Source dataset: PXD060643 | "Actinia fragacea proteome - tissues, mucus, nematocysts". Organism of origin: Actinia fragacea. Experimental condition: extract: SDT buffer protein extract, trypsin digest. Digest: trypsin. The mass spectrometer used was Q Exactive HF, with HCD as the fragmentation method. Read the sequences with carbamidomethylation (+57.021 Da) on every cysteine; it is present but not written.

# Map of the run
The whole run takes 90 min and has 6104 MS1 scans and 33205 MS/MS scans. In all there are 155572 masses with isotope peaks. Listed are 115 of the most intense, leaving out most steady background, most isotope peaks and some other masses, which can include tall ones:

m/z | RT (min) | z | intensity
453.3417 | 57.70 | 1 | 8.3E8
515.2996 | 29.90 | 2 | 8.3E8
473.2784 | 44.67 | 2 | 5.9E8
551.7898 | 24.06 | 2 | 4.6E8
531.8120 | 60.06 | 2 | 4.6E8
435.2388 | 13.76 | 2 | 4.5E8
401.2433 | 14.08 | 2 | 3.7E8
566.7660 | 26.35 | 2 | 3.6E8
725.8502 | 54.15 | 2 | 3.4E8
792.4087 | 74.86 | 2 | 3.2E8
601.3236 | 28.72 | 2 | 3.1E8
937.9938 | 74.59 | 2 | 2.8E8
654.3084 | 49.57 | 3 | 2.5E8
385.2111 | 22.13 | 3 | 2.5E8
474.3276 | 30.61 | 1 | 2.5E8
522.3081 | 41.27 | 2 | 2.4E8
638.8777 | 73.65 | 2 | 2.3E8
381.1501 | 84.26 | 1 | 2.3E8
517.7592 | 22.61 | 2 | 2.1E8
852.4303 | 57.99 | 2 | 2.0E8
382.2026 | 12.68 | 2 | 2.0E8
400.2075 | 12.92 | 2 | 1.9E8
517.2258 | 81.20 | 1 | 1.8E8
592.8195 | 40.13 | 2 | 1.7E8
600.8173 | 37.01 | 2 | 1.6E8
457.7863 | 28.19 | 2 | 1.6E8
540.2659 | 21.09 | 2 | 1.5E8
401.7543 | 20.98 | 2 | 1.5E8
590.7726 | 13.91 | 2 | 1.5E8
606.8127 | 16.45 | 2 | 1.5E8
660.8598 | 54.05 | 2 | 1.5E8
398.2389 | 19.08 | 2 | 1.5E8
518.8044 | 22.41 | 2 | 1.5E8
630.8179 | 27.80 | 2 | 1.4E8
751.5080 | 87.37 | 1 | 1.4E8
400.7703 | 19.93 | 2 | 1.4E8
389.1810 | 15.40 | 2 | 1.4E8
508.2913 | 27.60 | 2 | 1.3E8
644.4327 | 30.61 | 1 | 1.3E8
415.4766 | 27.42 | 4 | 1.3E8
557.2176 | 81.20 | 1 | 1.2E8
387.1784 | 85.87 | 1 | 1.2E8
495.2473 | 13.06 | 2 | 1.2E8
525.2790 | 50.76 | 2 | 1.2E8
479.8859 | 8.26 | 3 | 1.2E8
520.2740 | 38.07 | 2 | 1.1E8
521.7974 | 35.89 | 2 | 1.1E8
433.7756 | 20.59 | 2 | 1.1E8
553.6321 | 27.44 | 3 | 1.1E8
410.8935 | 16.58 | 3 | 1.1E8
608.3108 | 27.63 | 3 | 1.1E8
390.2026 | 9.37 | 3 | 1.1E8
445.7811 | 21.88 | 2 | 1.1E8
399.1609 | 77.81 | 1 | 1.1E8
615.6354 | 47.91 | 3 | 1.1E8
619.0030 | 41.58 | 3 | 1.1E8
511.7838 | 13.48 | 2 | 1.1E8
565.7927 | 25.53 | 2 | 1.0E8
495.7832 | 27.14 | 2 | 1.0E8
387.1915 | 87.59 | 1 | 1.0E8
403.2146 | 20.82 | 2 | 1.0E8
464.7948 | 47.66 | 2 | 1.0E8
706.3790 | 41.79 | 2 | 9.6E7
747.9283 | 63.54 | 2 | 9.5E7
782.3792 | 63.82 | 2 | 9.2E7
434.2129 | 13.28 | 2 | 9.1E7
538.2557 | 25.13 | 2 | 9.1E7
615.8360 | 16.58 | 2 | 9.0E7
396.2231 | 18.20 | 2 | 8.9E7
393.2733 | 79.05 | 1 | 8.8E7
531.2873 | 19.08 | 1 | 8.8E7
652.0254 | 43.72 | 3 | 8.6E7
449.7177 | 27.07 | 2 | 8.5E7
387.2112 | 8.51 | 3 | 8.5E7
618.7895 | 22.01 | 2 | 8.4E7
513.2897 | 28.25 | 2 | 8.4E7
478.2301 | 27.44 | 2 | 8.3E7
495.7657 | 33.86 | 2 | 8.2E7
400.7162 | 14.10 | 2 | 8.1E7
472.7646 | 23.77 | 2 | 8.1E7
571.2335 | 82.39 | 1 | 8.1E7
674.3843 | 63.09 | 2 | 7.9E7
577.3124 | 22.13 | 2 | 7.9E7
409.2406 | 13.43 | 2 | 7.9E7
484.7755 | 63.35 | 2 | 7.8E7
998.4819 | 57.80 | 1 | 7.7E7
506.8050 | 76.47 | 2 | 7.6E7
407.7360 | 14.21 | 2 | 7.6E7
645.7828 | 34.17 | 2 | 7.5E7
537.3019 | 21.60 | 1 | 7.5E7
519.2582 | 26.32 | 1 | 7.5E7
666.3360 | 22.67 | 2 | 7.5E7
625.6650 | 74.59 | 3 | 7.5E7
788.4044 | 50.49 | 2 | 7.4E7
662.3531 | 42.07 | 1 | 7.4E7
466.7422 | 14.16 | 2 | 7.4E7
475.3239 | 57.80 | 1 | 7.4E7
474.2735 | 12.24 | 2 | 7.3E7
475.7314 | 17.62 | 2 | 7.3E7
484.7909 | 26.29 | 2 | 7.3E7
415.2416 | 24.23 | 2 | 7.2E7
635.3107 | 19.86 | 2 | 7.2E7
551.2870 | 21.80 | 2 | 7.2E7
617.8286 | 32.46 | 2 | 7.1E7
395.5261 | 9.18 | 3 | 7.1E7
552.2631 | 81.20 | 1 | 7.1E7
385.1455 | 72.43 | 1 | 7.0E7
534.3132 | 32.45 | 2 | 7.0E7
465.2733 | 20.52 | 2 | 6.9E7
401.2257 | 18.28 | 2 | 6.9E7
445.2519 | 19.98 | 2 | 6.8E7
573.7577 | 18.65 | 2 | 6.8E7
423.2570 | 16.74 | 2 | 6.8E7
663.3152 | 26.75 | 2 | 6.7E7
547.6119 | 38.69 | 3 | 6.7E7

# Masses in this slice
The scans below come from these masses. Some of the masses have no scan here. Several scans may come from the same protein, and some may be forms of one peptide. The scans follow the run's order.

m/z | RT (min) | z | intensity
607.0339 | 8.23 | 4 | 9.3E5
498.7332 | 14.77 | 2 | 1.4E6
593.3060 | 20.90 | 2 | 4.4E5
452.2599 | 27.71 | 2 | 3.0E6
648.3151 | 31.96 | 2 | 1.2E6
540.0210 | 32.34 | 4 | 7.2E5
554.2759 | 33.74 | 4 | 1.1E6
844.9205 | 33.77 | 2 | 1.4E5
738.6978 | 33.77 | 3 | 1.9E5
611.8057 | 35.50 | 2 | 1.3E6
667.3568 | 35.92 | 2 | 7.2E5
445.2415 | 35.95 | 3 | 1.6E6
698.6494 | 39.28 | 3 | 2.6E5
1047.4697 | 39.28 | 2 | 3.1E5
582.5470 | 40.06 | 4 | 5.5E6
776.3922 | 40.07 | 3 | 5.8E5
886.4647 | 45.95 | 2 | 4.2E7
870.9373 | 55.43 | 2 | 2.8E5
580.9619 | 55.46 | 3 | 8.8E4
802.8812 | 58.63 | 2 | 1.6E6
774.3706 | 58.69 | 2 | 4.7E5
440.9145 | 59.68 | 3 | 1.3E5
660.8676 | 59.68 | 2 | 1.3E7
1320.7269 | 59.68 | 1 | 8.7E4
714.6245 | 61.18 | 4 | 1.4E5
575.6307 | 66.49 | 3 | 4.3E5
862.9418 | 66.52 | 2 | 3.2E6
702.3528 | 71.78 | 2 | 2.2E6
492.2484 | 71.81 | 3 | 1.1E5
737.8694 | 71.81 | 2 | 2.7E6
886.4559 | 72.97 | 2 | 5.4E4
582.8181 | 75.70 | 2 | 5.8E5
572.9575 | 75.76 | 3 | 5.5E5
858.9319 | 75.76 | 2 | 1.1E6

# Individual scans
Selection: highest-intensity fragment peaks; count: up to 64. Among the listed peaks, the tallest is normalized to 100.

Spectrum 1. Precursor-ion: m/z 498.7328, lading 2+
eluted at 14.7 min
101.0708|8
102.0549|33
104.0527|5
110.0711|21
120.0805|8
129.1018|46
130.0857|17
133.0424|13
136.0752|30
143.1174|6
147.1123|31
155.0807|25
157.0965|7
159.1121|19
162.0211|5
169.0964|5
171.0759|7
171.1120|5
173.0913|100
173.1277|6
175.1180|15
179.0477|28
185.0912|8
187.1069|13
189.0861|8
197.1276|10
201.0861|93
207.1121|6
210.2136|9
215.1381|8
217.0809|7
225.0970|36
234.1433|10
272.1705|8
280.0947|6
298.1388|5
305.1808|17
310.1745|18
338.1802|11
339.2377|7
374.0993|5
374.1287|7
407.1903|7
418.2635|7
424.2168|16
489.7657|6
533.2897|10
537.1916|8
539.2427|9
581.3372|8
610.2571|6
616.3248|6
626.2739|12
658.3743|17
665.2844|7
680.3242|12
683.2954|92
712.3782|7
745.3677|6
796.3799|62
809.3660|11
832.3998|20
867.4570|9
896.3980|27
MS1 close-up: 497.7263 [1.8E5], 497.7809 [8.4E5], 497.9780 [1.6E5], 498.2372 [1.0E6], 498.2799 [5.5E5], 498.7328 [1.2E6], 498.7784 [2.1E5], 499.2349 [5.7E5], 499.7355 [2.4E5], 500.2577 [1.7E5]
Proposed sequence: AELGSDNYK
Estimated probability: 0.99
Assigned peaks:
147.1123,y1
310.1745,y2
424.2168,y3
539.2427,y4
626.2739,y5
683.2954,y6
796.3799,y7
201.0861,b2
129.1018,y1-H2O
130.0857,y1-NH3
407.1903,y3-NH3
665.2844,y6-H2O
173.0913,a2
143.1174,internal LG-CO
171.1120,internal LG
374.1287,internal GSDN
102.0549,E immonium
136.0752,Y immonium

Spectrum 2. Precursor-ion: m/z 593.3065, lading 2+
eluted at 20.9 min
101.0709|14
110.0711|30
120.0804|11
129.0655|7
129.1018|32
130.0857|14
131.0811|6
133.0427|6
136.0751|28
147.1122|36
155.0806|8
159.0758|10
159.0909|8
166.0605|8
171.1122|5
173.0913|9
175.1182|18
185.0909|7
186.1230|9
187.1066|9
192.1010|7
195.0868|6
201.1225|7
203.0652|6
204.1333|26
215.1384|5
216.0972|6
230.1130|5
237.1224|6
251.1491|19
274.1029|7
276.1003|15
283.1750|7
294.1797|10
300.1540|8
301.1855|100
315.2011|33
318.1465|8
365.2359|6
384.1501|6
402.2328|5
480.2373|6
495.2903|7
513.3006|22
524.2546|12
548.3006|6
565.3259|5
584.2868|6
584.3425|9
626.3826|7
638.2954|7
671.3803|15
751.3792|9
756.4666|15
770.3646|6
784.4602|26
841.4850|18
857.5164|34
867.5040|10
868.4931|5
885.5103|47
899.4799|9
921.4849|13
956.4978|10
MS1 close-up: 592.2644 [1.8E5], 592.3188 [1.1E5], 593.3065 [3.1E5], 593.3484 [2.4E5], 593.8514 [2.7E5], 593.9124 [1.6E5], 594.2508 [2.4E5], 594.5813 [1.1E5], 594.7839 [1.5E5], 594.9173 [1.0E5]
Proposed sequence: GATGDGTLPTPAK
Estimated probability: 0.99
Assigned peaks:
147.1122,y1
315.2011,y3
513.3006,y5
626.3826,y6
784.4602,y8
899.4799,y9
956.4978,y10
129.0655,b2
230.1130,b3
770.3646,b9
129.1018,y1-H2O
130.0857,y1-NH3
201.1225,y2-NH3
495.2903,y5-H2O
384.1501,b5-H2O
101.0709,a2
274.1029,internal TGD

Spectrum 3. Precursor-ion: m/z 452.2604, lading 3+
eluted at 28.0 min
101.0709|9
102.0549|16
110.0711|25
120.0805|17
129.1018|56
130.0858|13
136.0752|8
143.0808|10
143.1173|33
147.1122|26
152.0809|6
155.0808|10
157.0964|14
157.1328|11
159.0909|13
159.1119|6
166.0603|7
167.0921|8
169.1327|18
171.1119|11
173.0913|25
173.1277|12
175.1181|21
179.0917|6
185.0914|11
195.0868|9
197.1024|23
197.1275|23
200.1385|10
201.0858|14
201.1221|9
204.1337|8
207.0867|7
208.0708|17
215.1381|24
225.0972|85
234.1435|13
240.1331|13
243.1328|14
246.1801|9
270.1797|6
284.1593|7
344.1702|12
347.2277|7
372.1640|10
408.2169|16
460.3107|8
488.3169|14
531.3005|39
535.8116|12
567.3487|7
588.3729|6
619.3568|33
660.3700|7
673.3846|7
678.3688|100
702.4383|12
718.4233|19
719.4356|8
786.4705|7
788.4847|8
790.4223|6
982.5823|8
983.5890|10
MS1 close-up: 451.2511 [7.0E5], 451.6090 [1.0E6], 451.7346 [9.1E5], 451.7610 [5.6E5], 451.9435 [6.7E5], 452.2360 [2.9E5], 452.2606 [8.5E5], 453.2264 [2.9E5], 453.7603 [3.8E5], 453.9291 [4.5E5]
Proposed sequence: GLNPGQSIAEIKK
Estimated probability: 0.80
Other candidates: none of these - 0.20
Assigned peaks:
147.1122,y1
588.3729,y5
788.4847,y7
535.8116,y10 2+
171.1119,b2
129.1018,y1-H2O
130.0858,y1-NH3
143.1173,a2
101.0709,Q immonium
102.0549,E immonium

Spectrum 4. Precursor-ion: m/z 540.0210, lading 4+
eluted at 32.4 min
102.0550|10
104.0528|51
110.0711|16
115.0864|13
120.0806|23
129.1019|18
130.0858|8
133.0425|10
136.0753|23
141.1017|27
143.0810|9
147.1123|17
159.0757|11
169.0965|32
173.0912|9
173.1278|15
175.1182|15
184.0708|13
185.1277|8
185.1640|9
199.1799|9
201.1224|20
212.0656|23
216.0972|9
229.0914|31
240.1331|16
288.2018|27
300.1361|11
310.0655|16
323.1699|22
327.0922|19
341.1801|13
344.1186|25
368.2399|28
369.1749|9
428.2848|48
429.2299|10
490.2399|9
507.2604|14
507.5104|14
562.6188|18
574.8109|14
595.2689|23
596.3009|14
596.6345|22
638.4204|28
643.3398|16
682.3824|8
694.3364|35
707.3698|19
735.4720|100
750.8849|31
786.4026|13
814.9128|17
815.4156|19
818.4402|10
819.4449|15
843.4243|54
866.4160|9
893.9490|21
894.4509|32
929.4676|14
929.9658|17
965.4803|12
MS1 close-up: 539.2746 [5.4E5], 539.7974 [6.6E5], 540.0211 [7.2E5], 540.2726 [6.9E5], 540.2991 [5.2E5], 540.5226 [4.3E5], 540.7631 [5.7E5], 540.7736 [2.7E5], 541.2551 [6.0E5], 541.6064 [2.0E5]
Proposed sequence: MPAATGGASGAHFYRPPAELR
Estimated probability: 0.99
Assigned peaks:
175.1182,y1
288.2018,y2
682.3824,y6
574.8109,y9 2+
643.3398,y10 2+
429.2299,y10 3+
707.3698,y12 2+
750.8849,y13 2+
786.4026,y14 2+
814.9128,y15 2+
843.4243,y16 2+
562.6188,y16 3+
893.9490,y17 2+
596.3009,y17 3+
929.4676,y18 2+
507.2604,y20 4+
300.1361,b3
216.0972,internal TGG
240.1331,internal PAA
341.1801,internal PAAT
102.0550,E immonium
104.0528,M immonium
110.0711,H immonium
120.0806,F immonium
136.0753,Y immonium
507.5104,y20 4+ isotope
596.6345,y17 3+ isotope
815.4156,y15 2+ isotope
894.4509,y17 2+ isotope
929.9658,y18 2+ isotope

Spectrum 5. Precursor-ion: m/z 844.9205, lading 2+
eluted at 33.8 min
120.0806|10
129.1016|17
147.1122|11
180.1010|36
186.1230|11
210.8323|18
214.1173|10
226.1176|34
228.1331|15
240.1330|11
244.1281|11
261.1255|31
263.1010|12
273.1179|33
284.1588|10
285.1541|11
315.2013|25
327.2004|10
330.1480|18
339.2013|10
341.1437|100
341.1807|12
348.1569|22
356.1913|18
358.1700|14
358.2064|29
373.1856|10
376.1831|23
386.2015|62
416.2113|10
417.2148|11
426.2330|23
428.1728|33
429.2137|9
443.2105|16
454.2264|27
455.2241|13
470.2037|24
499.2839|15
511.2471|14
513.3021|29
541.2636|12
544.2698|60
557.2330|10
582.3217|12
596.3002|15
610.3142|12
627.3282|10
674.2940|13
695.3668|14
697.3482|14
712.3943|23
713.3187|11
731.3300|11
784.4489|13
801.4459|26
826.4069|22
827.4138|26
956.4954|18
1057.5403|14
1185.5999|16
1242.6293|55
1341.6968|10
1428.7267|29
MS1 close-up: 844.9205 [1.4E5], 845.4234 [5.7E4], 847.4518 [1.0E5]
Compared with scan 2, the neutral mass is about 503.23 Da heavier. Recurring here: that scan's y1, y3, y5, y8 and y10.
Proposed sequence: IM(ox)SVGGATGDGTLPTPAK
Estimated probability: 0.90
Assigned peaks:
147.1122,y1
315.2013,y3
513.3021,y5
784.4489,y8
956.4954,y10
1057.5403,y11
1185.5999,y13
1242.6293,y14
1341.6968,y15
1428.7267,y16
261.1255,b2
348.1569,b3
129.1016,y1-H2O
284.1588,b3-CH4SO
330.1480,b3-H2O
429.2137,b4-H2O
214.1173,internal VGG
226.1176,internal SVG-H2O
244.1281,internal SVG
285.1541,internal VGGA

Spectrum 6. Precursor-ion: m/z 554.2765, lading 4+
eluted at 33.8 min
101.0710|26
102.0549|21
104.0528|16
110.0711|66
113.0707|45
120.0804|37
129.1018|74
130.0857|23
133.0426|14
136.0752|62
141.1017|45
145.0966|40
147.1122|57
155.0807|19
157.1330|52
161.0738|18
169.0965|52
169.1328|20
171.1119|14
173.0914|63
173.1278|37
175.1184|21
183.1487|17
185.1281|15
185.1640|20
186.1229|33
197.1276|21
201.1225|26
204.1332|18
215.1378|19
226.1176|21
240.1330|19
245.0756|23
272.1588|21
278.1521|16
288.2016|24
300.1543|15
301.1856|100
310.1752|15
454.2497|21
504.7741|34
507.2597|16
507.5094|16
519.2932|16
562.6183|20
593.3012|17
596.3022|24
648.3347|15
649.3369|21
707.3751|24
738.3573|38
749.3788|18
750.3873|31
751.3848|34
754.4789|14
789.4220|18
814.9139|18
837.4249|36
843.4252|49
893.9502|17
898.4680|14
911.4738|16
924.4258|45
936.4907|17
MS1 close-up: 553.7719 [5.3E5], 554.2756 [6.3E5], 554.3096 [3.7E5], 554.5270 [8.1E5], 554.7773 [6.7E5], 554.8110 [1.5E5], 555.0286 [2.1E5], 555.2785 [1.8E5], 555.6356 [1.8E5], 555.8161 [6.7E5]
Compared with scan 4, this peptide measures about 57.02 Da heavier. Recurring here: that scan's y2, y12 2+, y15 2+, y16 2+, y16 3+, y17 2+, y17 3+ and y20 4+.
Proposed sequence: GMPAATGGASGAHFYRPPAELR
Estimated probability: 0.85
Other candidates: none of these - 0.15
Assigned peaks:
175.1184,y1
288.2016,y2
707.3751,y12 2+
814.9139,y15 2+
843.4252,y16 2+
562.6183,y16 3+
893.9502,y17 2+
596.3022,y17 3+
507.2597,y20 4+
161.0738,a2
240.1330,internal PAA
102.0549,E immonium
104.0528,M immonium
110.0711,H immonium
120.0804,F immonium
136.0752,Y immonium
507.5094,y20 4+ isotope

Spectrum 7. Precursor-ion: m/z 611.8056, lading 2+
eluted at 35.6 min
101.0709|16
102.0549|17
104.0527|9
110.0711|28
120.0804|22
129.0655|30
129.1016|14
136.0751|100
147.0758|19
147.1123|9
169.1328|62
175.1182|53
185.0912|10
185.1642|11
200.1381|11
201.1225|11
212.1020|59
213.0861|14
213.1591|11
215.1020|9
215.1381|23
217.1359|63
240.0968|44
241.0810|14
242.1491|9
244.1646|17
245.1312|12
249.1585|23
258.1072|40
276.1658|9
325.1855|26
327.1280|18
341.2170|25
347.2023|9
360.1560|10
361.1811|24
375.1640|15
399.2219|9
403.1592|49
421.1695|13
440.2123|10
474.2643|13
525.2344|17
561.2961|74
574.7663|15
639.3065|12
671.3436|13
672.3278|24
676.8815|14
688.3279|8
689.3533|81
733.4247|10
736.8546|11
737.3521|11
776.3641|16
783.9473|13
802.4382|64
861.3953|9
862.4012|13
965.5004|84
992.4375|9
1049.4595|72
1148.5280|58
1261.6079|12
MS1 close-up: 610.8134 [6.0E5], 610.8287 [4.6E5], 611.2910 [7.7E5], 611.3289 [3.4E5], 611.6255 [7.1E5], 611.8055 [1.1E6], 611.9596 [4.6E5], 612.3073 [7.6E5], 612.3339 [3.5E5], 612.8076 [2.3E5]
Proposed sequence: EQYLQSIADR
Estimated probability: 0.99
Assigned peaks:
175.1182,y1
361.1811,y3
474.2643,y4
561.2961,y5
689.3533,y6
802.4382,y7
965.5004,y8
258.1072,b2
421.1695,b3
671.3436,y6-H2O
672.3278,y6-NH3
240.0968,b2-H2O
241.0810,b2-NH3
403.1592,b3-H2O
102.0549,a1
201.1225,internal SI
242.1491,internal LQ
101.0709,Q immonium
136.0751,Y immonium

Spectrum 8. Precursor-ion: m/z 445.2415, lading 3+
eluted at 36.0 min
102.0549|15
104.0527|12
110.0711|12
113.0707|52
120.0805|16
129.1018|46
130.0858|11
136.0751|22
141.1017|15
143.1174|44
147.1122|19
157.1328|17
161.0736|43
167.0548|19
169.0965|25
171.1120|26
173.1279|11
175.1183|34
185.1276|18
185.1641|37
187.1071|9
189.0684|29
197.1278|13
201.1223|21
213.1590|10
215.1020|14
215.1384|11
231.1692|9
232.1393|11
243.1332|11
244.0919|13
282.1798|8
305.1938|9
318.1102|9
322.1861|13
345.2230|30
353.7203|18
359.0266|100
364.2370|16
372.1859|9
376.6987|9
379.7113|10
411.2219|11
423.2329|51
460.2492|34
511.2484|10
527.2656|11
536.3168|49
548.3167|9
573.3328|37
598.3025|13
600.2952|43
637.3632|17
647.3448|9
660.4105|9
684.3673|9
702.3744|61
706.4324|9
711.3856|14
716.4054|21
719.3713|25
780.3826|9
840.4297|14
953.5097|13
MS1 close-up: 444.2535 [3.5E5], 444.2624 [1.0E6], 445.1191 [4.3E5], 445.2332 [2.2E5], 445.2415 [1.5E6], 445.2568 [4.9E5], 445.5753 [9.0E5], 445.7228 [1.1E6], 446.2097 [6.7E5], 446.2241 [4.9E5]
Proposed sequence: KNEIDPTLTFR
Estimated probability: 0.99
Assigned peaks:
175.1183,y1
322.1861,y2
423.2329,y3
536.3168,y4
637.3632,y5
372.1859,b3
600.2952,b5
716.4054,y6-H2O
113.0707,b2-H2O 2+
780.3826,b7-H2O
102.0549,E immonium
120.0805,F immonium

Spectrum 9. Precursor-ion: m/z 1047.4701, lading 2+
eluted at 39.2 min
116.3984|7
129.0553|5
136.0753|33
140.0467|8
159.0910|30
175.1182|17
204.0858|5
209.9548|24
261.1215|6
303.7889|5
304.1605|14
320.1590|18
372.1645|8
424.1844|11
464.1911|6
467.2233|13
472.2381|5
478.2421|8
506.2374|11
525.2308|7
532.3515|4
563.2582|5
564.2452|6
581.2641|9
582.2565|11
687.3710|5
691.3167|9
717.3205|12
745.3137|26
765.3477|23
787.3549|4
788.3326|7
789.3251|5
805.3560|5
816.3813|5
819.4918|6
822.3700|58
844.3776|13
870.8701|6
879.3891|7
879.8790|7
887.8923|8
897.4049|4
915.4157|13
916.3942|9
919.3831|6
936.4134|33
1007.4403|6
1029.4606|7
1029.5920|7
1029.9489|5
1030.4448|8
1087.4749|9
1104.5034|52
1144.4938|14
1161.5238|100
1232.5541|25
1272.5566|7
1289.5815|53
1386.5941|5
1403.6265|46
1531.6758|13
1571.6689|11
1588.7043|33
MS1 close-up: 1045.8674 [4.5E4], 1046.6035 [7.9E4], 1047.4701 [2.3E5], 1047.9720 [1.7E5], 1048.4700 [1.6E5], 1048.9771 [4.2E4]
Proposed sequence: VGYWGQNGAGPANGPSNYER
Estimated probability: 0.99
Assigned peaks:
175.1182,y1
304.1605,y2
467.2233,y3
581.2641,y4
765.3477,y6
822.3700,y7
936.4134,y8
1007.4403,y9
1104.5034,y10
1161.5238,y11
1232.5541,y12
1289.5815,y13
1403.6265,y14
1531.6758,y15
1588.7043,y16
887.8923,y17 2+
320.1590,b3
506.2374,b4
563.2582,b5
691.3167,b6
805.3560,b7
919.3831,y8-NH3
1144.4938,y11-NH3
1386.5941,y14-NH3
1571.6689,y16-NH3
879.3891,y17-NH3 2+
787.3549,b7-H2O
788.3326,b7-NH3
844.3776,b8-H2O
915.4157,b9-H2O
916.3942,b9-NH3
478.2421,a4
372.1645,internal WGQ
464.1911,internal GYWG
136.0753,Y immonium
159.0910,W immonium

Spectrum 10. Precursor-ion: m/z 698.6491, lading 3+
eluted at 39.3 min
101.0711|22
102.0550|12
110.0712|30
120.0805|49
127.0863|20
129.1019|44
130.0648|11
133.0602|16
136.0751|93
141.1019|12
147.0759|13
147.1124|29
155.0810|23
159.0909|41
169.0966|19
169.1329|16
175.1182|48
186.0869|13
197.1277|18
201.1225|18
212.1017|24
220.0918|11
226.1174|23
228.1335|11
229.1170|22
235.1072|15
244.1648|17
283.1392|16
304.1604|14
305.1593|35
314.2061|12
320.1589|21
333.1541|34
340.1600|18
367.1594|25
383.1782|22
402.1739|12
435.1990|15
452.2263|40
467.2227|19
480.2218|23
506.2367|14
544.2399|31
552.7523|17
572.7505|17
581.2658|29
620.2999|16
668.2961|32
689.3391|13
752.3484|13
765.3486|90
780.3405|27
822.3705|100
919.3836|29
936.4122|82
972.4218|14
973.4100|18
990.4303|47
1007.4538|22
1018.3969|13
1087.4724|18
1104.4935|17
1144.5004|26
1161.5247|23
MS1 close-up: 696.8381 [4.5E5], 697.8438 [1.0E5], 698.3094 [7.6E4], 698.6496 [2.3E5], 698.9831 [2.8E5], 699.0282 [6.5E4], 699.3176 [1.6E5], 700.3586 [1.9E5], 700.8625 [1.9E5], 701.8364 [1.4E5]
The same neutral mass as scan 9, in a different charge state and at about the same time. Recurring here: that scan's y3, y4, y6, y7, y8, y9, y10 and y11.
Proposed sequence: VGYWGQNGAGPANGPSNYER
Estimated probability: 0.99
Assigned peaks:
175.1182,y1
304.1604,y2
467.2227,y3
581.2658,y4
668.2961,y5
765.3486,y6
383.1782,y6 2+
822.3705,y7
936.4122,y8
1007.4538,y9
1104.4935,y10
552.7523,y10 2+
1161.5247,y11
320.1589,b3
506.2367,b4
990.4303,b10
919.3836,y8-NH3
1087.4724,y10-NH3
544.2399,y10-NH3 2+
1144.5004,y11-NH3
572.7505,y11-NH3 2+
972.4218,b10-H2O
973.4100,b10-NH3
129.1019,a2
127.0863,internal GP-CO
141.1019,internal PA-CO
155.0810,internal GP
169.0966,internal PA
186.0869,internal GQ
226.1174,internal AGP
283.1392,internal PAN
340.1600,internal GPAN
101.0711,Q immonium
102.0550,E immonium
136.0751,Y immonium
159.0909,W immonium

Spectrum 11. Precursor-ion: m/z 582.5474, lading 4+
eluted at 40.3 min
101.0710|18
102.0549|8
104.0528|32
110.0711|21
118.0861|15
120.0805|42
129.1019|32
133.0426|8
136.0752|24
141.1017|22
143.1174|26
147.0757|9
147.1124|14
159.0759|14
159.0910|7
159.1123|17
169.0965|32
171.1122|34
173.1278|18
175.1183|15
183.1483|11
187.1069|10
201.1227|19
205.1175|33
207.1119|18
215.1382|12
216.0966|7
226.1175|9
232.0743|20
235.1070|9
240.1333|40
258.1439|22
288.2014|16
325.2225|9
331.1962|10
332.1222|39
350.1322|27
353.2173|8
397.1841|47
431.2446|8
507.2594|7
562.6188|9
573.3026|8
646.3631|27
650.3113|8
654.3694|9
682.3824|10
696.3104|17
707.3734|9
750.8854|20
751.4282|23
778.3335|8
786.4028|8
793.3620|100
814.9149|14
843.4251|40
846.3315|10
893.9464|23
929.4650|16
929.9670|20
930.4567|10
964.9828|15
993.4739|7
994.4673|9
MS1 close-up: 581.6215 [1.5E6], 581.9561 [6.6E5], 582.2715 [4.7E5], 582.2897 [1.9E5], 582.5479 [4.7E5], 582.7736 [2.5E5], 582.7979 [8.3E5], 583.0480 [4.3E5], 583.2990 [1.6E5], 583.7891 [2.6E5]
Against scan 6, the neutral mass is about 113.08 Da heavier. Recurring here: scan 6's y1, y2, y12 2+, y15 2+, y16 2+, y16 3+, y17 2+ and y20 4+.
Proposed sequence: IGMPAATGGASGAHFYRPPAELR
Estimated probability: 0.99
Assigned peaks:
175.1183,y1
288.2014,y2
682.3824,y6
707.3734,y12 2+
750.8854,y13 2+
786.4028,y14 2+
814.9149,y15 2+
843.4251,y16 2+
562.6188,y16 3+
893.9464,y17 2+
929.4650,y18 2+
964.9828,y19 2+
507.2594,y20 4+
171.1122,b2
143.1174,a2
216.0966,internal TGG
240.1333,internal PAA
102.0549,E immonium
104.0528,M immonium
110.0711,H immonium
120.0805,F immonium
136.0752,Y immonium
929.9670,y18 2+ isotope

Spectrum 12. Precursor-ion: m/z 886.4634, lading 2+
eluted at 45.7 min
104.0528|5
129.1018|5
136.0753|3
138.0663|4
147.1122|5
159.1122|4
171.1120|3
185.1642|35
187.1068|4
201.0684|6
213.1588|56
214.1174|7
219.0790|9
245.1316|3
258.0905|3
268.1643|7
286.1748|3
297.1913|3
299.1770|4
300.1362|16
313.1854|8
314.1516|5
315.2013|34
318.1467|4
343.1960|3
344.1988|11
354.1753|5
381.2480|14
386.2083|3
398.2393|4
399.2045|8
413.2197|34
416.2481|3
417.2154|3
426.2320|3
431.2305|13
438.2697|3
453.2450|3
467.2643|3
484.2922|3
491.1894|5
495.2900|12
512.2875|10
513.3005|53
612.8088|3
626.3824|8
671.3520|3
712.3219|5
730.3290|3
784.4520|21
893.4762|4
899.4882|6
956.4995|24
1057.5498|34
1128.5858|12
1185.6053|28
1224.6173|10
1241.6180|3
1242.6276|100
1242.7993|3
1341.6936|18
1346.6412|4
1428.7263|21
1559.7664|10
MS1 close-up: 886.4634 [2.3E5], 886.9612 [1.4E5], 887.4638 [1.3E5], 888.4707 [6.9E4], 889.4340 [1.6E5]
Relative to scan 2, the neutral mass is about 586.31 Da heavier. Shared peaks include that scan's y1, y3, y5, y6, y8 and y10.
Proposed sequence: VIMSVGGATGDGTLPTPAK
Estimated probability: 0.99
Assigned peaks:
147.1122,y1
315.2013,y3
416.2481,y4
513.3005,y5
626.3824,y6
784.4520,y8
956.4995,y10
1057.5498,y11
1128.5858,y12
1185.6053,y13
1242.6276,y14
1341.6936,y15
671.3520,y15 2+
1428.7263,y16
1559.7664,y17
213.1588,b2
344.1988,b3
431.2305,b4
129.1018,y1-H2O
297.1913,y3-H2O
398.2393,y4-H2O
495.2900,y5-H2O
1224.6173,y14-H2O
612.8088,y14-H2O 2+
413.2197,b4-H2O
512.2875,b5-H2O
1241.6180,b14-H2O
185.1642,a2
159.1122,internal SV-CO
187.1068,internal SV
201.0684,internal MS-H2O
214.1174,internal VGG
219.0790,internal MS
245.1316,internal IM
300.1362,internal MSV-H2O
318.1467,internal MSV
104.0528,M immonium

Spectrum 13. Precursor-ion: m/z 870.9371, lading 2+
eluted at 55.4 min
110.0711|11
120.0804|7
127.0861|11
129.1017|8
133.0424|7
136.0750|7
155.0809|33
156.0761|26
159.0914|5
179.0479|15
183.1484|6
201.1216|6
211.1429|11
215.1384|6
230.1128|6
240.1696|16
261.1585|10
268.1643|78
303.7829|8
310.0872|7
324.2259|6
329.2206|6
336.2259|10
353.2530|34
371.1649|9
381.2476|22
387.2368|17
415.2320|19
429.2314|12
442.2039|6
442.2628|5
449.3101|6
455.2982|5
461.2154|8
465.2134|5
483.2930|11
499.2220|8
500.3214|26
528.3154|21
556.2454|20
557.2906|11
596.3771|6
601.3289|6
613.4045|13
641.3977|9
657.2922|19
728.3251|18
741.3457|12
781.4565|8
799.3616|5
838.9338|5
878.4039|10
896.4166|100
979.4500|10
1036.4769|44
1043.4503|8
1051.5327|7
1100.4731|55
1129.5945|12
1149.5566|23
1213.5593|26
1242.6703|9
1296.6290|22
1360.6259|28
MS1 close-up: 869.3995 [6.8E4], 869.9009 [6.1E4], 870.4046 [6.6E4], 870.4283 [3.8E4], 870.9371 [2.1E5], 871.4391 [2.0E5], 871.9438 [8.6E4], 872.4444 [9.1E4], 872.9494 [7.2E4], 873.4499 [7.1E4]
Proposed sequence: GPLIFIGM(ox)PAATGGASGAH
Estimated probability: 0.99
Assigned peaks:
156.0761,y1
371.1649,y4
442.2039,y5
499.2220,y6
556.2454,y7
657.2922,y8
728.3251,y9
799.3616,y10
896.4166,y11
1043.4503,y12
1100.4731,y13
1213.5593,y14
1360.6259,y15
155.0809,b2
268.1643,b3
381.2476,b4
528.3154,b5
641.3977,b6
878.4039,y11-H2O
979.4500,y12-CH4SO
1036.4769,y13-CH4SO
1149.5566,y14-CH4SO
1296.6290,y15-CH4SO
781.4565,b8-CH4SO
127.0861,a2
240.1696,a3
353.2530,a4
500.3214,a5
613.4045,a6
838.9338,p-CH4SO 2+
183.1484,internal PL-CO
211.1429,internal PL
230.1128,internal ATG
261.1585,internal IF
324.2259,internal PLI
465.2134,internal FIGM(ox)
110.0711,H immonium
120.0804,F immonium

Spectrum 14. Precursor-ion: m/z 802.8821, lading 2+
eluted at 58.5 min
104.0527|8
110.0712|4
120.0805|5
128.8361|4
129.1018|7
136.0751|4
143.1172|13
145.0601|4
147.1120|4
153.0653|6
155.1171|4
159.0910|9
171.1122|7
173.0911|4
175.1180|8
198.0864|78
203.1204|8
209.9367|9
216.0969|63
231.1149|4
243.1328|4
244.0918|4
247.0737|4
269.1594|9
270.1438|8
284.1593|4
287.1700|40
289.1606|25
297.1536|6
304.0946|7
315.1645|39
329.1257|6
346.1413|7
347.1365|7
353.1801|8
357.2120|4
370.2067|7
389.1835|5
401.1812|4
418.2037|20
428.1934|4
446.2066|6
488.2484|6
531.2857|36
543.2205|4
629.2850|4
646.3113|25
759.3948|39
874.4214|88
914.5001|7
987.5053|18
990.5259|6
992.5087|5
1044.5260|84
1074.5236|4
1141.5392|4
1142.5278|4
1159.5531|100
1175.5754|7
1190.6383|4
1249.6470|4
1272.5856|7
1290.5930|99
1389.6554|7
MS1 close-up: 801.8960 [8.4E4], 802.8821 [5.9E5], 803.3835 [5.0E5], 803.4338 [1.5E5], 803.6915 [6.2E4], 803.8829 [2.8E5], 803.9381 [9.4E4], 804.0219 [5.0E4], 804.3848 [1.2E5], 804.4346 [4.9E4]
Proposed sequence: GSAVMDGIDLDIEGGR
Estimated probability: 0.99
Assigned peaks:
175.1180,y1
289.1606,y3
418.2037,y4
531.2857,y5
646.3113,y6
759.3948,y7
874.4214,y8
987.5053,y9
1044.5260,y10
1159.5531,y11
1290.5930,y12
1389.6554,y13
145.0601,b2
216.0969,b3
315.1645,b4
446.2066,b5
629.2850,y6-NH3
1141.5392,y11-H2O
1142.5278,y11-NH3
1272.5856,y12-H2O
198.0864,b3-H2O
297.1536,b4-H2O
428.1934,b5-H2O
543.2205,b6-H2O
287.1700,a4
143.1172,internal AV-CO
171.1122,internal AV
203.1204,internal VM-CO
231.1149,internal VM
243.1328,internal IE
244.0918,internal EGG
247.0737,internal MD
304.0946,internal MDG
346.1413,internal VMD
389.1835,internal SAVM
104.0527,M immonium

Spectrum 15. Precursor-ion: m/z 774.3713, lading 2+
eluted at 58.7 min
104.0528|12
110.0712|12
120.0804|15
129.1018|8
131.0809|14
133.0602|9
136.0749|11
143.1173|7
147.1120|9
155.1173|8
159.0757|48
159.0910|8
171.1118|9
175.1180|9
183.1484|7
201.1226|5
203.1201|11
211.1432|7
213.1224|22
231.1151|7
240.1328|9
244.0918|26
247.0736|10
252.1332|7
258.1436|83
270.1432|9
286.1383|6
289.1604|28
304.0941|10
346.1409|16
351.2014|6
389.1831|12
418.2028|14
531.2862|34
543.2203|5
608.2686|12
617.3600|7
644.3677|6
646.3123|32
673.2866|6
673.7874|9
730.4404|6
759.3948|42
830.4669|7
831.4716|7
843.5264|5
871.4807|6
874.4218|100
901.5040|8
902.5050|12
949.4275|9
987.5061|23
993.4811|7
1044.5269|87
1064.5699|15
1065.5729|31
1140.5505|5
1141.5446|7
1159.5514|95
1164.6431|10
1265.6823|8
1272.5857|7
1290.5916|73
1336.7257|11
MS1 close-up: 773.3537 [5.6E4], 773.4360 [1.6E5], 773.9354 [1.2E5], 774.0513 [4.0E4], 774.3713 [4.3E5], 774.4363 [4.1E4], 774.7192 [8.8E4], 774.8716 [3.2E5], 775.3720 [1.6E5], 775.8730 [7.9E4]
Relative to scan 14, this peptide measures about 57.02 Da lighter. Recurring here: that scan's y5, y6, y7, y8, y9, y10, y11 and y12. Moved by the same mass: that scan's b3 to 159.0757 (b2 here), b4 to 258.1436 (b3 here), b5 to 389.1831 (b4 here).
Proposed sequence: SAVMDGIDLDIEGGR
Estimated probability: 0.99
Assigned peaks:
175.1180,y1
289.1604,y3
418.2028,y4
531.2862,y5
646.3123,y6
759.3948,y7
874.4218,y8
987.5061,y9
1044.5269,y10
1159.5514,y11
1290.5916,y12
159.0757,b2
258.1436,b3
389.1831,b4
1141.5446,y11-H2O
1272.5857,y12-H2O
240.1328,b3-H2O
543.2203,b6-H2O
131.0809,a2
143.1173,internal AV-CO
171.1118,internal AV
203.1201,internal VM-CO
231.1151,internal VM
244.0918,internal EGG
247.0736,internal MD
286.1383,internal DGI
304.0941,internal MDG
346.1409,internal VMD
104.0528,M immonium

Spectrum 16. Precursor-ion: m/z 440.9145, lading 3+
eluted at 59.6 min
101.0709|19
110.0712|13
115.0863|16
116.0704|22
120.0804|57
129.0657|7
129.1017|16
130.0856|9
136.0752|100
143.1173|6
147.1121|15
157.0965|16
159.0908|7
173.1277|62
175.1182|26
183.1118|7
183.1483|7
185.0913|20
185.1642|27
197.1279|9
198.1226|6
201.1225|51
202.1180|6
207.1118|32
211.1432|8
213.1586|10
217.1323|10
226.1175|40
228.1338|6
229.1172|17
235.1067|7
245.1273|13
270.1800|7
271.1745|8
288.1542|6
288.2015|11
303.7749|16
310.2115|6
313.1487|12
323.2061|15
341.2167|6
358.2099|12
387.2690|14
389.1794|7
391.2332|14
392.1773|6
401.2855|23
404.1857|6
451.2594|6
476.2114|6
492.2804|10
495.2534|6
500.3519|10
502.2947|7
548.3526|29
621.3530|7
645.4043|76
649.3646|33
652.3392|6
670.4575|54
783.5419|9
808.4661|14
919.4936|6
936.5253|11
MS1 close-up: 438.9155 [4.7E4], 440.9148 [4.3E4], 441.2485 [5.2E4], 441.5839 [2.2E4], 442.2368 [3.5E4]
Proposed sequence: SISPQYPFLLR
Estimated probability: 0.99
Assigned peaks:
175.1182,y1
288.2015,y2
401.2855,y3
548.3526,y4
645.4043,y5
323.2061,y5 2+
808.4661,y6
936.5253,y7
201.1225,b2
288.1542,b3
271.1745,y2-NH3
919.4936,y7-NH3
183.1118,b2-H2O
495.2534,b5-H2O
173.1277,a2
157.0965,internal SP-CO
185.0913,internal SP
198.1226,internal PQ-CO
217.1323,internal PF-CO
226.1175,internal PQ
245.1273,internal PF
313.1487,internal SPQ
358.2099,internal PFL
389.1794,internal PQY
476.2114,internal SPQY
101.0709,Q immonium
120.0804,F immonium
136.0752,Y immonium
Probably co-isolated: VLGLVLLR [z=2] - b2 213.1586, b3 270.1800, y4 500.3519, y6 670.4575, y7 783.5419

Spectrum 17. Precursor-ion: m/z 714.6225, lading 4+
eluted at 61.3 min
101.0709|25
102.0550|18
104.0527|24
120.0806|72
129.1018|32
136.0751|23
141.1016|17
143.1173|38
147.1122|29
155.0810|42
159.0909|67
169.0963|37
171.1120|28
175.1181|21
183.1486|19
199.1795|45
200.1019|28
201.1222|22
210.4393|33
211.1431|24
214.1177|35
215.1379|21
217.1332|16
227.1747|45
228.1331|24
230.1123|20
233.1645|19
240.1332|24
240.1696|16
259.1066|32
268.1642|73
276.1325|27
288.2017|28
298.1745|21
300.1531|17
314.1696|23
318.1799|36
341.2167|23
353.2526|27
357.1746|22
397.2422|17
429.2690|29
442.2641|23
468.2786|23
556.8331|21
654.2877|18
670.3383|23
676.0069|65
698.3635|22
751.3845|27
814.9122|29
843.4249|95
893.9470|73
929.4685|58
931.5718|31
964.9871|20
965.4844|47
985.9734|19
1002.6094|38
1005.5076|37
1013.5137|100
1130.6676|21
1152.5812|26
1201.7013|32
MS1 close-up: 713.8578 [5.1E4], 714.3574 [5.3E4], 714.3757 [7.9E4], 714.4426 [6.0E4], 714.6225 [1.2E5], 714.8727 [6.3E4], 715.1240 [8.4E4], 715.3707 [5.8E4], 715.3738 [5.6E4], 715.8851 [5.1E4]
Proposed sequence: GPLIFIGMPAATGGASGAHFYRPPAELR selected as M+1
Estimated probability: 0.90
Assigned peaks:
175.1181,y1
288.2017,y2
814.9122,y15 2+
843.4249,y16 2+
893.9470,y17 2+
929.4685,y18 2+
964.9871,y19 2+
1013.5137,y20 2+
676.0069,y20 3+
155.0810,b2
268.1642,b3
670.3383,y11-NH3 2+
698.3635,y12-H2O 2+
240.1696,a3
230.1123,internal ATG
240.1332,internal PAA
314.1696,internal AEL
318.1799,internal FIG
102.0550,E immonium
104.0527,M immonium
120.0806,F immonium
136.0751,Y immonium
965.4844,y19 2+ isotope

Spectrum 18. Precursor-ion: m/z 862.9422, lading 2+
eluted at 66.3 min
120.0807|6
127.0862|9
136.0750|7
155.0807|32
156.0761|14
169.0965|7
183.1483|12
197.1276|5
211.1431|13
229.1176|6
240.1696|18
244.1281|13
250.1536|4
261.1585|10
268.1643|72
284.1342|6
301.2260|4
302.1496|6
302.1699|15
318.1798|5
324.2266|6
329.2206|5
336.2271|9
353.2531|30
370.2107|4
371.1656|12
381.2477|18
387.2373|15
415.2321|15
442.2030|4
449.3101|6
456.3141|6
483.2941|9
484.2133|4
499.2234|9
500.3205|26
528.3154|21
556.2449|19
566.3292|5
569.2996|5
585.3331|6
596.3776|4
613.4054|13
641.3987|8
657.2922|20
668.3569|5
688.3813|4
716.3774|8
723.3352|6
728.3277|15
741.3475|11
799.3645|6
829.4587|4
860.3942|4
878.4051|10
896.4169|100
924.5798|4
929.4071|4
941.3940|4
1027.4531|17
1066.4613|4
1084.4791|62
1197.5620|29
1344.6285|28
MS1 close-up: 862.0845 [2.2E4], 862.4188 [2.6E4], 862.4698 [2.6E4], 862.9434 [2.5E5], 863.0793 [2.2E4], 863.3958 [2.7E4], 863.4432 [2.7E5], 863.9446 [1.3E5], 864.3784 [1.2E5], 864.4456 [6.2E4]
Compared with scan 13, this peptide measures about 15.99 Da lighter. Shared peaks include that scan's y4, y5, y6, y7, y8, y9, y10 and y11. Moved by the same mass: that scan's y12 to 1027.4531, y13 to 1084.4791, y14 to 1197.5620, y15 to 1344.6285.
Proposed sequence: GPLIFIGMPAATGGASGAH
Estimated probability: 0.99
Assigned peaks:
156.0761,y1
284.1342,y3
371.1656,y4
442.2030,y5
499.2234,y6
556.2449,y7
657.2922,y8
728.3277,y9
799.3645,y10
896.4169,y11
1027.4531,y12
1084.4791,y13
1197.5620,y14
1344.6285,y15
155.0807,b2
268.1643,b3
381.2477,b4
528.3154,b5
641.3987,b6
829.4587,b8
878.4051,y11-H2O
1066.4613,y13-H2O
250.1536,b3-H2O
127.0862,a2
240.1696,a3
353.2531,a4
500.3205,a5
613.4054,a6
169.0965,internal PA
183.1483,internal PL-CO
211.1431,internal PL
244.1281,internal AAT
261.1585,internal IF
302.1496,internal IGM
318.1798,internal FIG
324.2266,internal PLI
120.0807,F immonium

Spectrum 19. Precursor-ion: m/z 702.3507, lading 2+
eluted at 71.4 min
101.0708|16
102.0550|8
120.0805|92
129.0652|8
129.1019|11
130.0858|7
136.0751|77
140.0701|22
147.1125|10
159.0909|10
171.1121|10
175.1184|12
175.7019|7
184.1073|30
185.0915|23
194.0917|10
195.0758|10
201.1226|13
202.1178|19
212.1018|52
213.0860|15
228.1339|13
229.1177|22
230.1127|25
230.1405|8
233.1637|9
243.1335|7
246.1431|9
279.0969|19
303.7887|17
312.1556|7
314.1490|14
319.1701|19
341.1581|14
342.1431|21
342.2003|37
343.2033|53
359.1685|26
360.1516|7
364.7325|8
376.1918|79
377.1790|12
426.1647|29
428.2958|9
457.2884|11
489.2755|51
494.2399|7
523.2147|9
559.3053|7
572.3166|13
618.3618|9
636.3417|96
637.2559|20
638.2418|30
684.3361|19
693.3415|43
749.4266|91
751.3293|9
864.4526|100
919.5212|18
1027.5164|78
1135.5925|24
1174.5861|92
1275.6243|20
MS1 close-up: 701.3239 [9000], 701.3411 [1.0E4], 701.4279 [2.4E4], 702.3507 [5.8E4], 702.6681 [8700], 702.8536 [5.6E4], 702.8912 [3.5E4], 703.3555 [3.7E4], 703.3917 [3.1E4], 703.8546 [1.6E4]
Proposed sequence: QTFYDLFLGGSR
Estimated probability: 0.99
Assigned peaks:
175.1184,y1
319.1701,y3
376.1918,y4
489.2755,y5
636.3417,y6
749.4266,y7
864.4526,y8
1027.5164,y9
1174.5861,y10
1275.6243,y11
230.1127,b2
377.1790,b3
212.1018,b2-H2O
213.0860,b2-NH3
359.1685,b3-H2O
360.1516,b3-NH3
523.2147,b4-NH3
637.2559,b5-H2O
638.2418,b5-NH3
751.3293,b6-NH3
101.0708,a1
202.1178,a2
693.3415,p-H2O 2+
171.1121,internal LG
201.1226,internal DL-CO
228.1339,internal LGG
229.1177,internal DL
279.0969,internal YD
426.1647,internal FYD
120.0805,F immonium
136.0751,Y immonium

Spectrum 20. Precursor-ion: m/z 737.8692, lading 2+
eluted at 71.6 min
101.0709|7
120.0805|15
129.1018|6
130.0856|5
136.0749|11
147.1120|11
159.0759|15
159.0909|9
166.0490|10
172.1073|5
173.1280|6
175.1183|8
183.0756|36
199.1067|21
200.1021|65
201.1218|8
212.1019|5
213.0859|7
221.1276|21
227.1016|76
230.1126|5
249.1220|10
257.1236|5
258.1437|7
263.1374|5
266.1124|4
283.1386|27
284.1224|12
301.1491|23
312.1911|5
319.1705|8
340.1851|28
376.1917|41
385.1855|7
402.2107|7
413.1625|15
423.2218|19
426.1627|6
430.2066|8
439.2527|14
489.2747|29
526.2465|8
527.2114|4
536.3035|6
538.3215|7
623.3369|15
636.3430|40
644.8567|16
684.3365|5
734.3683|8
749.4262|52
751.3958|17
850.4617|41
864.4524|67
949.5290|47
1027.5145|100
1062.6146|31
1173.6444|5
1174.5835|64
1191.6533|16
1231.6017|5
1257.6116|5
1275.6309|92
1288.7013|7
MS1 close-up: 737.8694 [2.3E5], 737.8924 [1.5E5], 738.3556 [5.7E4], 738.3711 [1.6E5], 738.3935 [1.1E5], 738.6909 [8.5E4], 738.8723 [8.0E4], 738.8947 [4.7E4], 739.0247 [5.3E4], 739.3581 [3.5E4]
Against scan 19, this peptide measures about 71.04 Da heavier. Shared peaks include that scan's y4, y5, y6, y7, y8, y9, y10 and y11. Moved by the same mass: that scan's b2 to 301.1491 (b3 here).
Proposed sequence: AQTFYDLFLGGSR
Estimated probability: 0.99
Assigned peaks:
175.1183,y1
319.1705,y3
376.1917,y4
489.2747,y5
636.3430,y6
749.4262,y7
864.4524,y8
1027.5145,y9
1174.5835,y10
1275.6309,y11
200.1021,b2
301.1491,b3
1257.6116,y11-H2O
183.0756,b2-NH3
283.1386,b3-H2O
284.1224,b3-NH3
430.2066,b4-H2O
172.1073,a2
212.1019,internal QT-H2O
221.1276,internal TF-CO
230.1126,internal QT
249.1220,internal TF
426.1627,internal FYD
527.2114,internal TFYD
101.0709,Q immonium
120.0805,F immonium
136.0749,Y immonium

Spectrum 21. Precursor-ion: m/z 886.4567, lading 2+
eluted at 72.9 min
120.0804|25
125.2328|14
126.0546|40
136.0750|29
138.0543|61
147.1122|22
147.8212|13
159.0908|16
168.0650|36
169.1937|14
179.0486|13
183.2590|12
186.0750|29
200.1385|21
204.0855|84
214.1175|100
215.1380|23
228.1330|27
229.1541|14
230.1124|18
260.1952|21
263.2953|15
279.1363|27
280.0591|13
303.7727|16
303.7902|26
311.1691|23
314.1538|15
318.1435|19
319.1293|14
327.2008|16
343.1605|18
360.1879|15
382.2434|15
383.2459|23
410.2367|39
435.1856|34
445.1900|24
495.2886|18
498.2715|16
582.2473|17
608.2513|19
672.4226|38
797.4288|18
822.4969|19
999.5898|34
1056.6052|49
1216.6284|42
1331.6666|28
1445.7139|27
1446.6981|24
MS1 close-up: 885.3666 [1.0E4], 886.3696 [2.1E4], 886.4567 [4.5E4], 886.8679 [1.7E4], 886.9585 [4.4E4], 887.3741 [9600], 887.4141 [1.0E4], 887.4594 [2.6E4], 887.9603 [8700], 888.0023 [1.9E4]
Proposed sequence: VNLNDCGPMVLDALIK
Estimated probability: 0.99
Assigned peaks:
147.1122,y1
260.1952,y2
672.4226,y6
999.5898,y9
1056.6052,y10
1216.6284,y11
1331.6666,y12
1445.7139,y13
214.1175,b2
327.2008,b3
343.1605,internal LND

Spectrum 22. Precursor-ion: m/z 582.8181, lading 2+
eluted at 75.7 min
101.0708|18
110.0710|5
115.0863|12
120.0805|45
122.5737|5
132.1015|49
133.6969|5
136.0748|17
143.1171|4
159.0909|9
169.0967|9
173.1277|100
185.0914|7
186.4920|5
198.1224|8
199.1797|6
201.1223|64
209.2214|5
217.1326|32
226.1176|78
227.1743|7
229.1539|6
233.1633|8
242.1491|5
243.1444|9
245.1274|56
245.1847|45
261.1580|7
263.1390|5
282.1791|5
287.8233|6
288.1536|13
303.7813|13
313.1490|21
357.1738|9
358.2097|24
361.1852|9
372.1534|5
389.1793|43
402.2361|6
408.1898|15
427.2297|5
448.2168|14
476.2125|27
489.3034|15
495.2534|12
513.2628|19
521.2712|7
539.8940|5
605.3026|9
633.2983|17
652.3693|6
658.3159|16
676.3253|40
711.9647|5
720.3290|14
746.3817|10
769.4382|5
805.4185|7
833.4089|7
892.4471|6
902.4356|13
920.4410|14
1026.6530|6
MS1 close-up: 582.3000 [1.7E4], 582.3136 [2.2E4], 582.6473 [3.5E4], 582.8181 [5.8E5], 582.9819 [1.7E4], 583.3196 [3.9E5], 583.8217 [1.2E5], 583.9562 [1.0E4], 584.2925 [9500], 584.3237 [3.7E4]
Relative to scan 16, this peptide measures about 156.10 Da lighter. The peaks in common include scan 16's b2 and b3. Shifted by that mass: that scan's y2 to 132.1015 (y1 here), y3 to 245.1847 (y2 here), y5 to 489.3034 (y4 here), y6 to 652.3693 (y5 here).
Proposed sequence: SISPQYPFLL
Estimated probability: 0.99
Assigned peaks:
132.1015,y1
245.1847,y2
489.3034,y4
652.3693,y5
201.1223,b2
288.1536,b3
513.2628,b5
676.3253,b6
920.4410,b8
227.1743,y2-H2O
495.2534,b5-H2O
658.3159,b6-H2O
902.4356,b8-H2O
173.1277,a2
892.4471,a8
185.0914,internal SP
198.1224,internal PQ-CO
217.1326,internal PF-CO
226.1176,internal PQ
233.1633,internal FL-CO
245.1274,internal PF
261.1580,internal FL
313.1490,internal SPQ
358.2097,internal PFL
389.1793,internal PQY
408.1898,internal YPF
476.2125,internal SPQY
521.2712,internal YPFL
633.2983,internal PQYPF
746.3817,internal PQYPFL
101.0708,Q immonium
120.0805,F immonium
136.0748,Y immonium

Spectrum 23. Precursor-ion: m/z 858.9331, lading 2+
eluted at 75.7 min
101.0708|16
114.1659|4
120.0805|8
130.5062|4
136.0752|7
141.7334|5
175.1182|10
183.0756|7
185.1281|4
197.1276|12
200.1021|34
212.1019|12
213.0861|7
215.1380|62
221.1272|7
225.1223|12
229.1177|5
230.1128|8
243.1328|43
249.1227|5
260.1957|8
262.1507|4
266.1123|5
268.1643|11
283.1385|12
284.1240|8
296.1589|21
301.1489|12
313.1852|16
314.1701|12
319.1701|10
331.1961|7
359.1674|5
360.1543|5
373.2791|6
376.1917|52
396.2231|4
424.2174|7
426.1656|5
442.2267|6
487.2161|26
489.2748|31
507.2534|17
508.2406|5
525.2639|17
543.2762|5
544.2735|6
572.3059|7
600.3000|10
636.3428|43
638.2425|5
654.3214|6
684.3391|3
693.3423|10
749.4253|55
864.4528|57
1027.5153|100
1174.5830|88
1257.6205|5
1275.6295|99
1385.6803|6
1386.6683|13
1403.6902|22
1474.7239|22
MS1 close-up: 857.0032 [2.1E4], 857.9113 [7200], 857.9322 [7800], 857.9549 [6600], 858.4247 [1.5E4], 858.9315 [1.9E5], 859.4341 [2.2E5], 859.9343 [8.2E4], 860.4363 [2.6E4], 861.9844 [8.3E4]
Relative to scan 20, the neutral mass is about 242.13 Da heavier. Shared peaks include scan 20's y4, y5, y6, y7, y8, y9, y10 and y11. Moved by the same mass: that scan's b2 to 442.2267 (b4 here), b3 to 543.2762 (b5 here).
Proposed sequence: ELAQTFYDLFLGGSR
Estimated probability: 0.99
Assigned peaks:
175.1182,y1
262.1507,y2
319.1701,y3
376.1917,y4
489.2748,y5
636.3428,y6
749.4253,y7
864.4528,y8
1027.5153,y9
1174.5830,y10
1275.6295,y11
1403.6902,y12
1474.7239,y13
243.1328,b2
314.1701,b3
442.2267,b4
543.2762,b5
359.1674,y4-NH3
1257.6205,y11-H2O
1385.6803,y12-H2O
1386.6683,y12-NH3
693.3423,y12-H2O 2+
225.1223,b2-H2O
296.1589,b3-H2O
424.2174,b4-H2O
525.2639,b5-H2O
215.1380,a2
185.1281,internal LA
200.1021,internal AQ
212.1019,internal QT-H2O
221.1272,internal TF-CO
229.1177,internal DL
230.1128,internal QT
249.1227,internal TF
283.1385,internal AQT-H2O
301.1489,internal AQT
313.1852,internal LAQ
426.1656,internal FYD
101.0708,Q immonium
120.0805,F immonium
136.0752,Y immonium

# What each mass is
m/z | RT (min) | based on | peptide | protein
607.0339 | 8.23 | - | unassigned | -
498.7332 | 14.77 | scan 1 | AELGSDNYK | Succinate dehydrogenase [ubiquinone] iron-sulfur subunit, mitochondrial (A0A6P8IP57)
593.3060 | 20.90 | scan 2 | GATGDGTLPTPAK | chitinase (A0A6P8J0J2)
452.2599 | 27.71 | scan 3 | GLNPGQSIAEIKK (uncertain) | Succinate dehydrogenase [ubiquinone] iron-sulfur subunit, mitochondrial (A0A6P8IP57), if the peptide is right
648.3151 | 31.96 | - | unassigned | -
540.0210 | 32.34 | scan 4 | MPAATGGASGAHFYRPPAELR | chitinase (A0A6P8J0J2)
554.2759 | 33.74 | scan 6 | GMPAATGGASGAHFYRPPAELR | chitinase (A0A6P8J0J2)
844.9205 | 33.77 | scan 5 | IM(ox)SVGGATGDGTLPTPAK | chitinase (A0A6P8J0J2)
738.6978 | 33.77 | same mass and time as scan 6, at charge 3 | GMPAATGGASGAHFYRPPAELR | chitinase (A0A6P8J0J2)
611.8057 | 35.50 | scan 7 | EQYLQSIADR | Succinate dehydrogenase [ubiquinone] iron-sulfur subunit, mitochondrial (A0A6P8IP57)
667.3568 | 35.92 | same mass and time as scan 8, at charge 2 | KNEIDPTLTFR | Succinate dehydrogenase [ubiquinone] iron-sulfur subunit, mitochondrial (A0A6P8IP57)
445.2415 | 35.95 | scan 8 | KNEIDPTLTFR | Succinate dehydrogenase [ubiquinone] iron-sulfur subunit, mitochondrial (A0A6P8IP57)
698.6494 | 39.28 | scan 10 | VGYWGQNGAGPANGPSNYER | chitinase (A0A6P8J0J2)
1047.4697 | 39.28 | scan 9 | VGYWGQNGAGPANGPSNYER | chitinase (A0A6P8J0J2)
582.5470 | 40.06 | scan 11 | IGMPAATGGASGAHFYRPPAELR | chitinase (A0A6P8J0J2)
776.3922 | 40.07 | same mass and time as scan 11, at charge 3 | IGMPAATGGASGAHFYRPPAELR | chitinase (A0A6P8J0J2)
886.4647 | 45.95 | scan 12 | VIMSVGGATGDGTLPTPAK | chitinase (A0A6P8J0J2)
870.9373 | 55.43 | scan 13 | GPLIFIGM(ox)PAATGGASGAH | chitinase (A0A6P8J0J2)
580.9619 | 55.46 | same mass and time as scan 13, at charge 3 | GPLIFIGM(ox)PAATGGASGAH | chitinase (A0A6P8J0J2)
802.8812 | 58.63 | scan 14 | GSAVMDGIDLDIEGGR | chitinase (A0A6P8J0J2)
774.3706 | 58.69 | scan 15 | SAVMDGIDLDIEGGR | chitinase (A0A6P8J0J2)
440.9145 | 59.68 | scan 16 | SISPQYPFLLR | chitinase (A0A6P8J0J2)
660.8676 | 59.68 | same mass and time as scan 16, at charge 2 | SISPQYPFLLR | chitinase (A0A6P8J0J2)
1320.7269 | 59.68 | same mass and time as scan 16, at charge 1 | SISPQYPFLLR | chitinase (A0A6P8J0J2)
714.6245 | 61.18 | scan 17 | GPLIFIGMPAATGGASGAHFYRPPAELR selected as M+1 | chitinase (A0A6P8J0J2)
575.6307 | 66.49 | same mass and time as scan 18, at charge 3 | GPLIFIGMPAATGGASGAH | chitinase (A0A6P8J0J2)
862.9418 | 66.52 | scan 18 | GPLIFIGMPAATGGASGAH | chitinase (A0A6P8J0J2)
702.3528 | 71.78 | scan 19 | QTFYDLFLGGSR | chitinase (A0A6P8J0J2)
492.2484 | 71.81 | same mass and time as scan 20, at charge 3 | AQTFYDLFLGGSR | chitinase (A0A6P8J0J2)
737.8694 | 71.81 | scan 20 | AQTFYDLFLGGSR | chitinase (A0A6P8J0J2)
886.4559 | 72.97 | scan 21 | VNLNDCGPMVLDALIK | Succinate dehydrogenase [ubiquinone] iron-sulfur subunit, mitochondrial (A0A6P8IP57)
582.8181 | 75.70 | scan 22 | SISPQYPFLL | chitinase (A0A6P8J0J2)
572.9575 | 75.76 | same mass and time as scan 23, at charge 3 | ELAQTFYDLFLGGSR | chitinase (A0A6P8J0J2)
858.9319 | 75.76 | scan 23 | ELAQTFYDLFLGGSR | chitinase (A0A6P8J0J2)

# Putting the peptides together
- Scans 1, 7, 8 and 21: 4 peptides of Succinate dehydrogenase [ubiquinone] iron-sulfur subunit, mitochondrial (LOC116303256, A0A6P8IP57, Actinia tenebrosa). These scans cover residues 64-79, 81-91, 169-178 and 233-241 of its 285 residues. Scan 3 may belong here too.
- Scans 2, 4, 5, 6, 9, 10, 11, 12, 13, 14, 15, 16, 17, 18, 19, 20, 22 and 23: 16 peptides of chitinase (LOC116307000, A0A6P8J0J2, Actinia tenebrosa). These scans cover residues 30-49, 92-102, 120-138, 141-155, 166-181 and 272-299 of its 430 residues.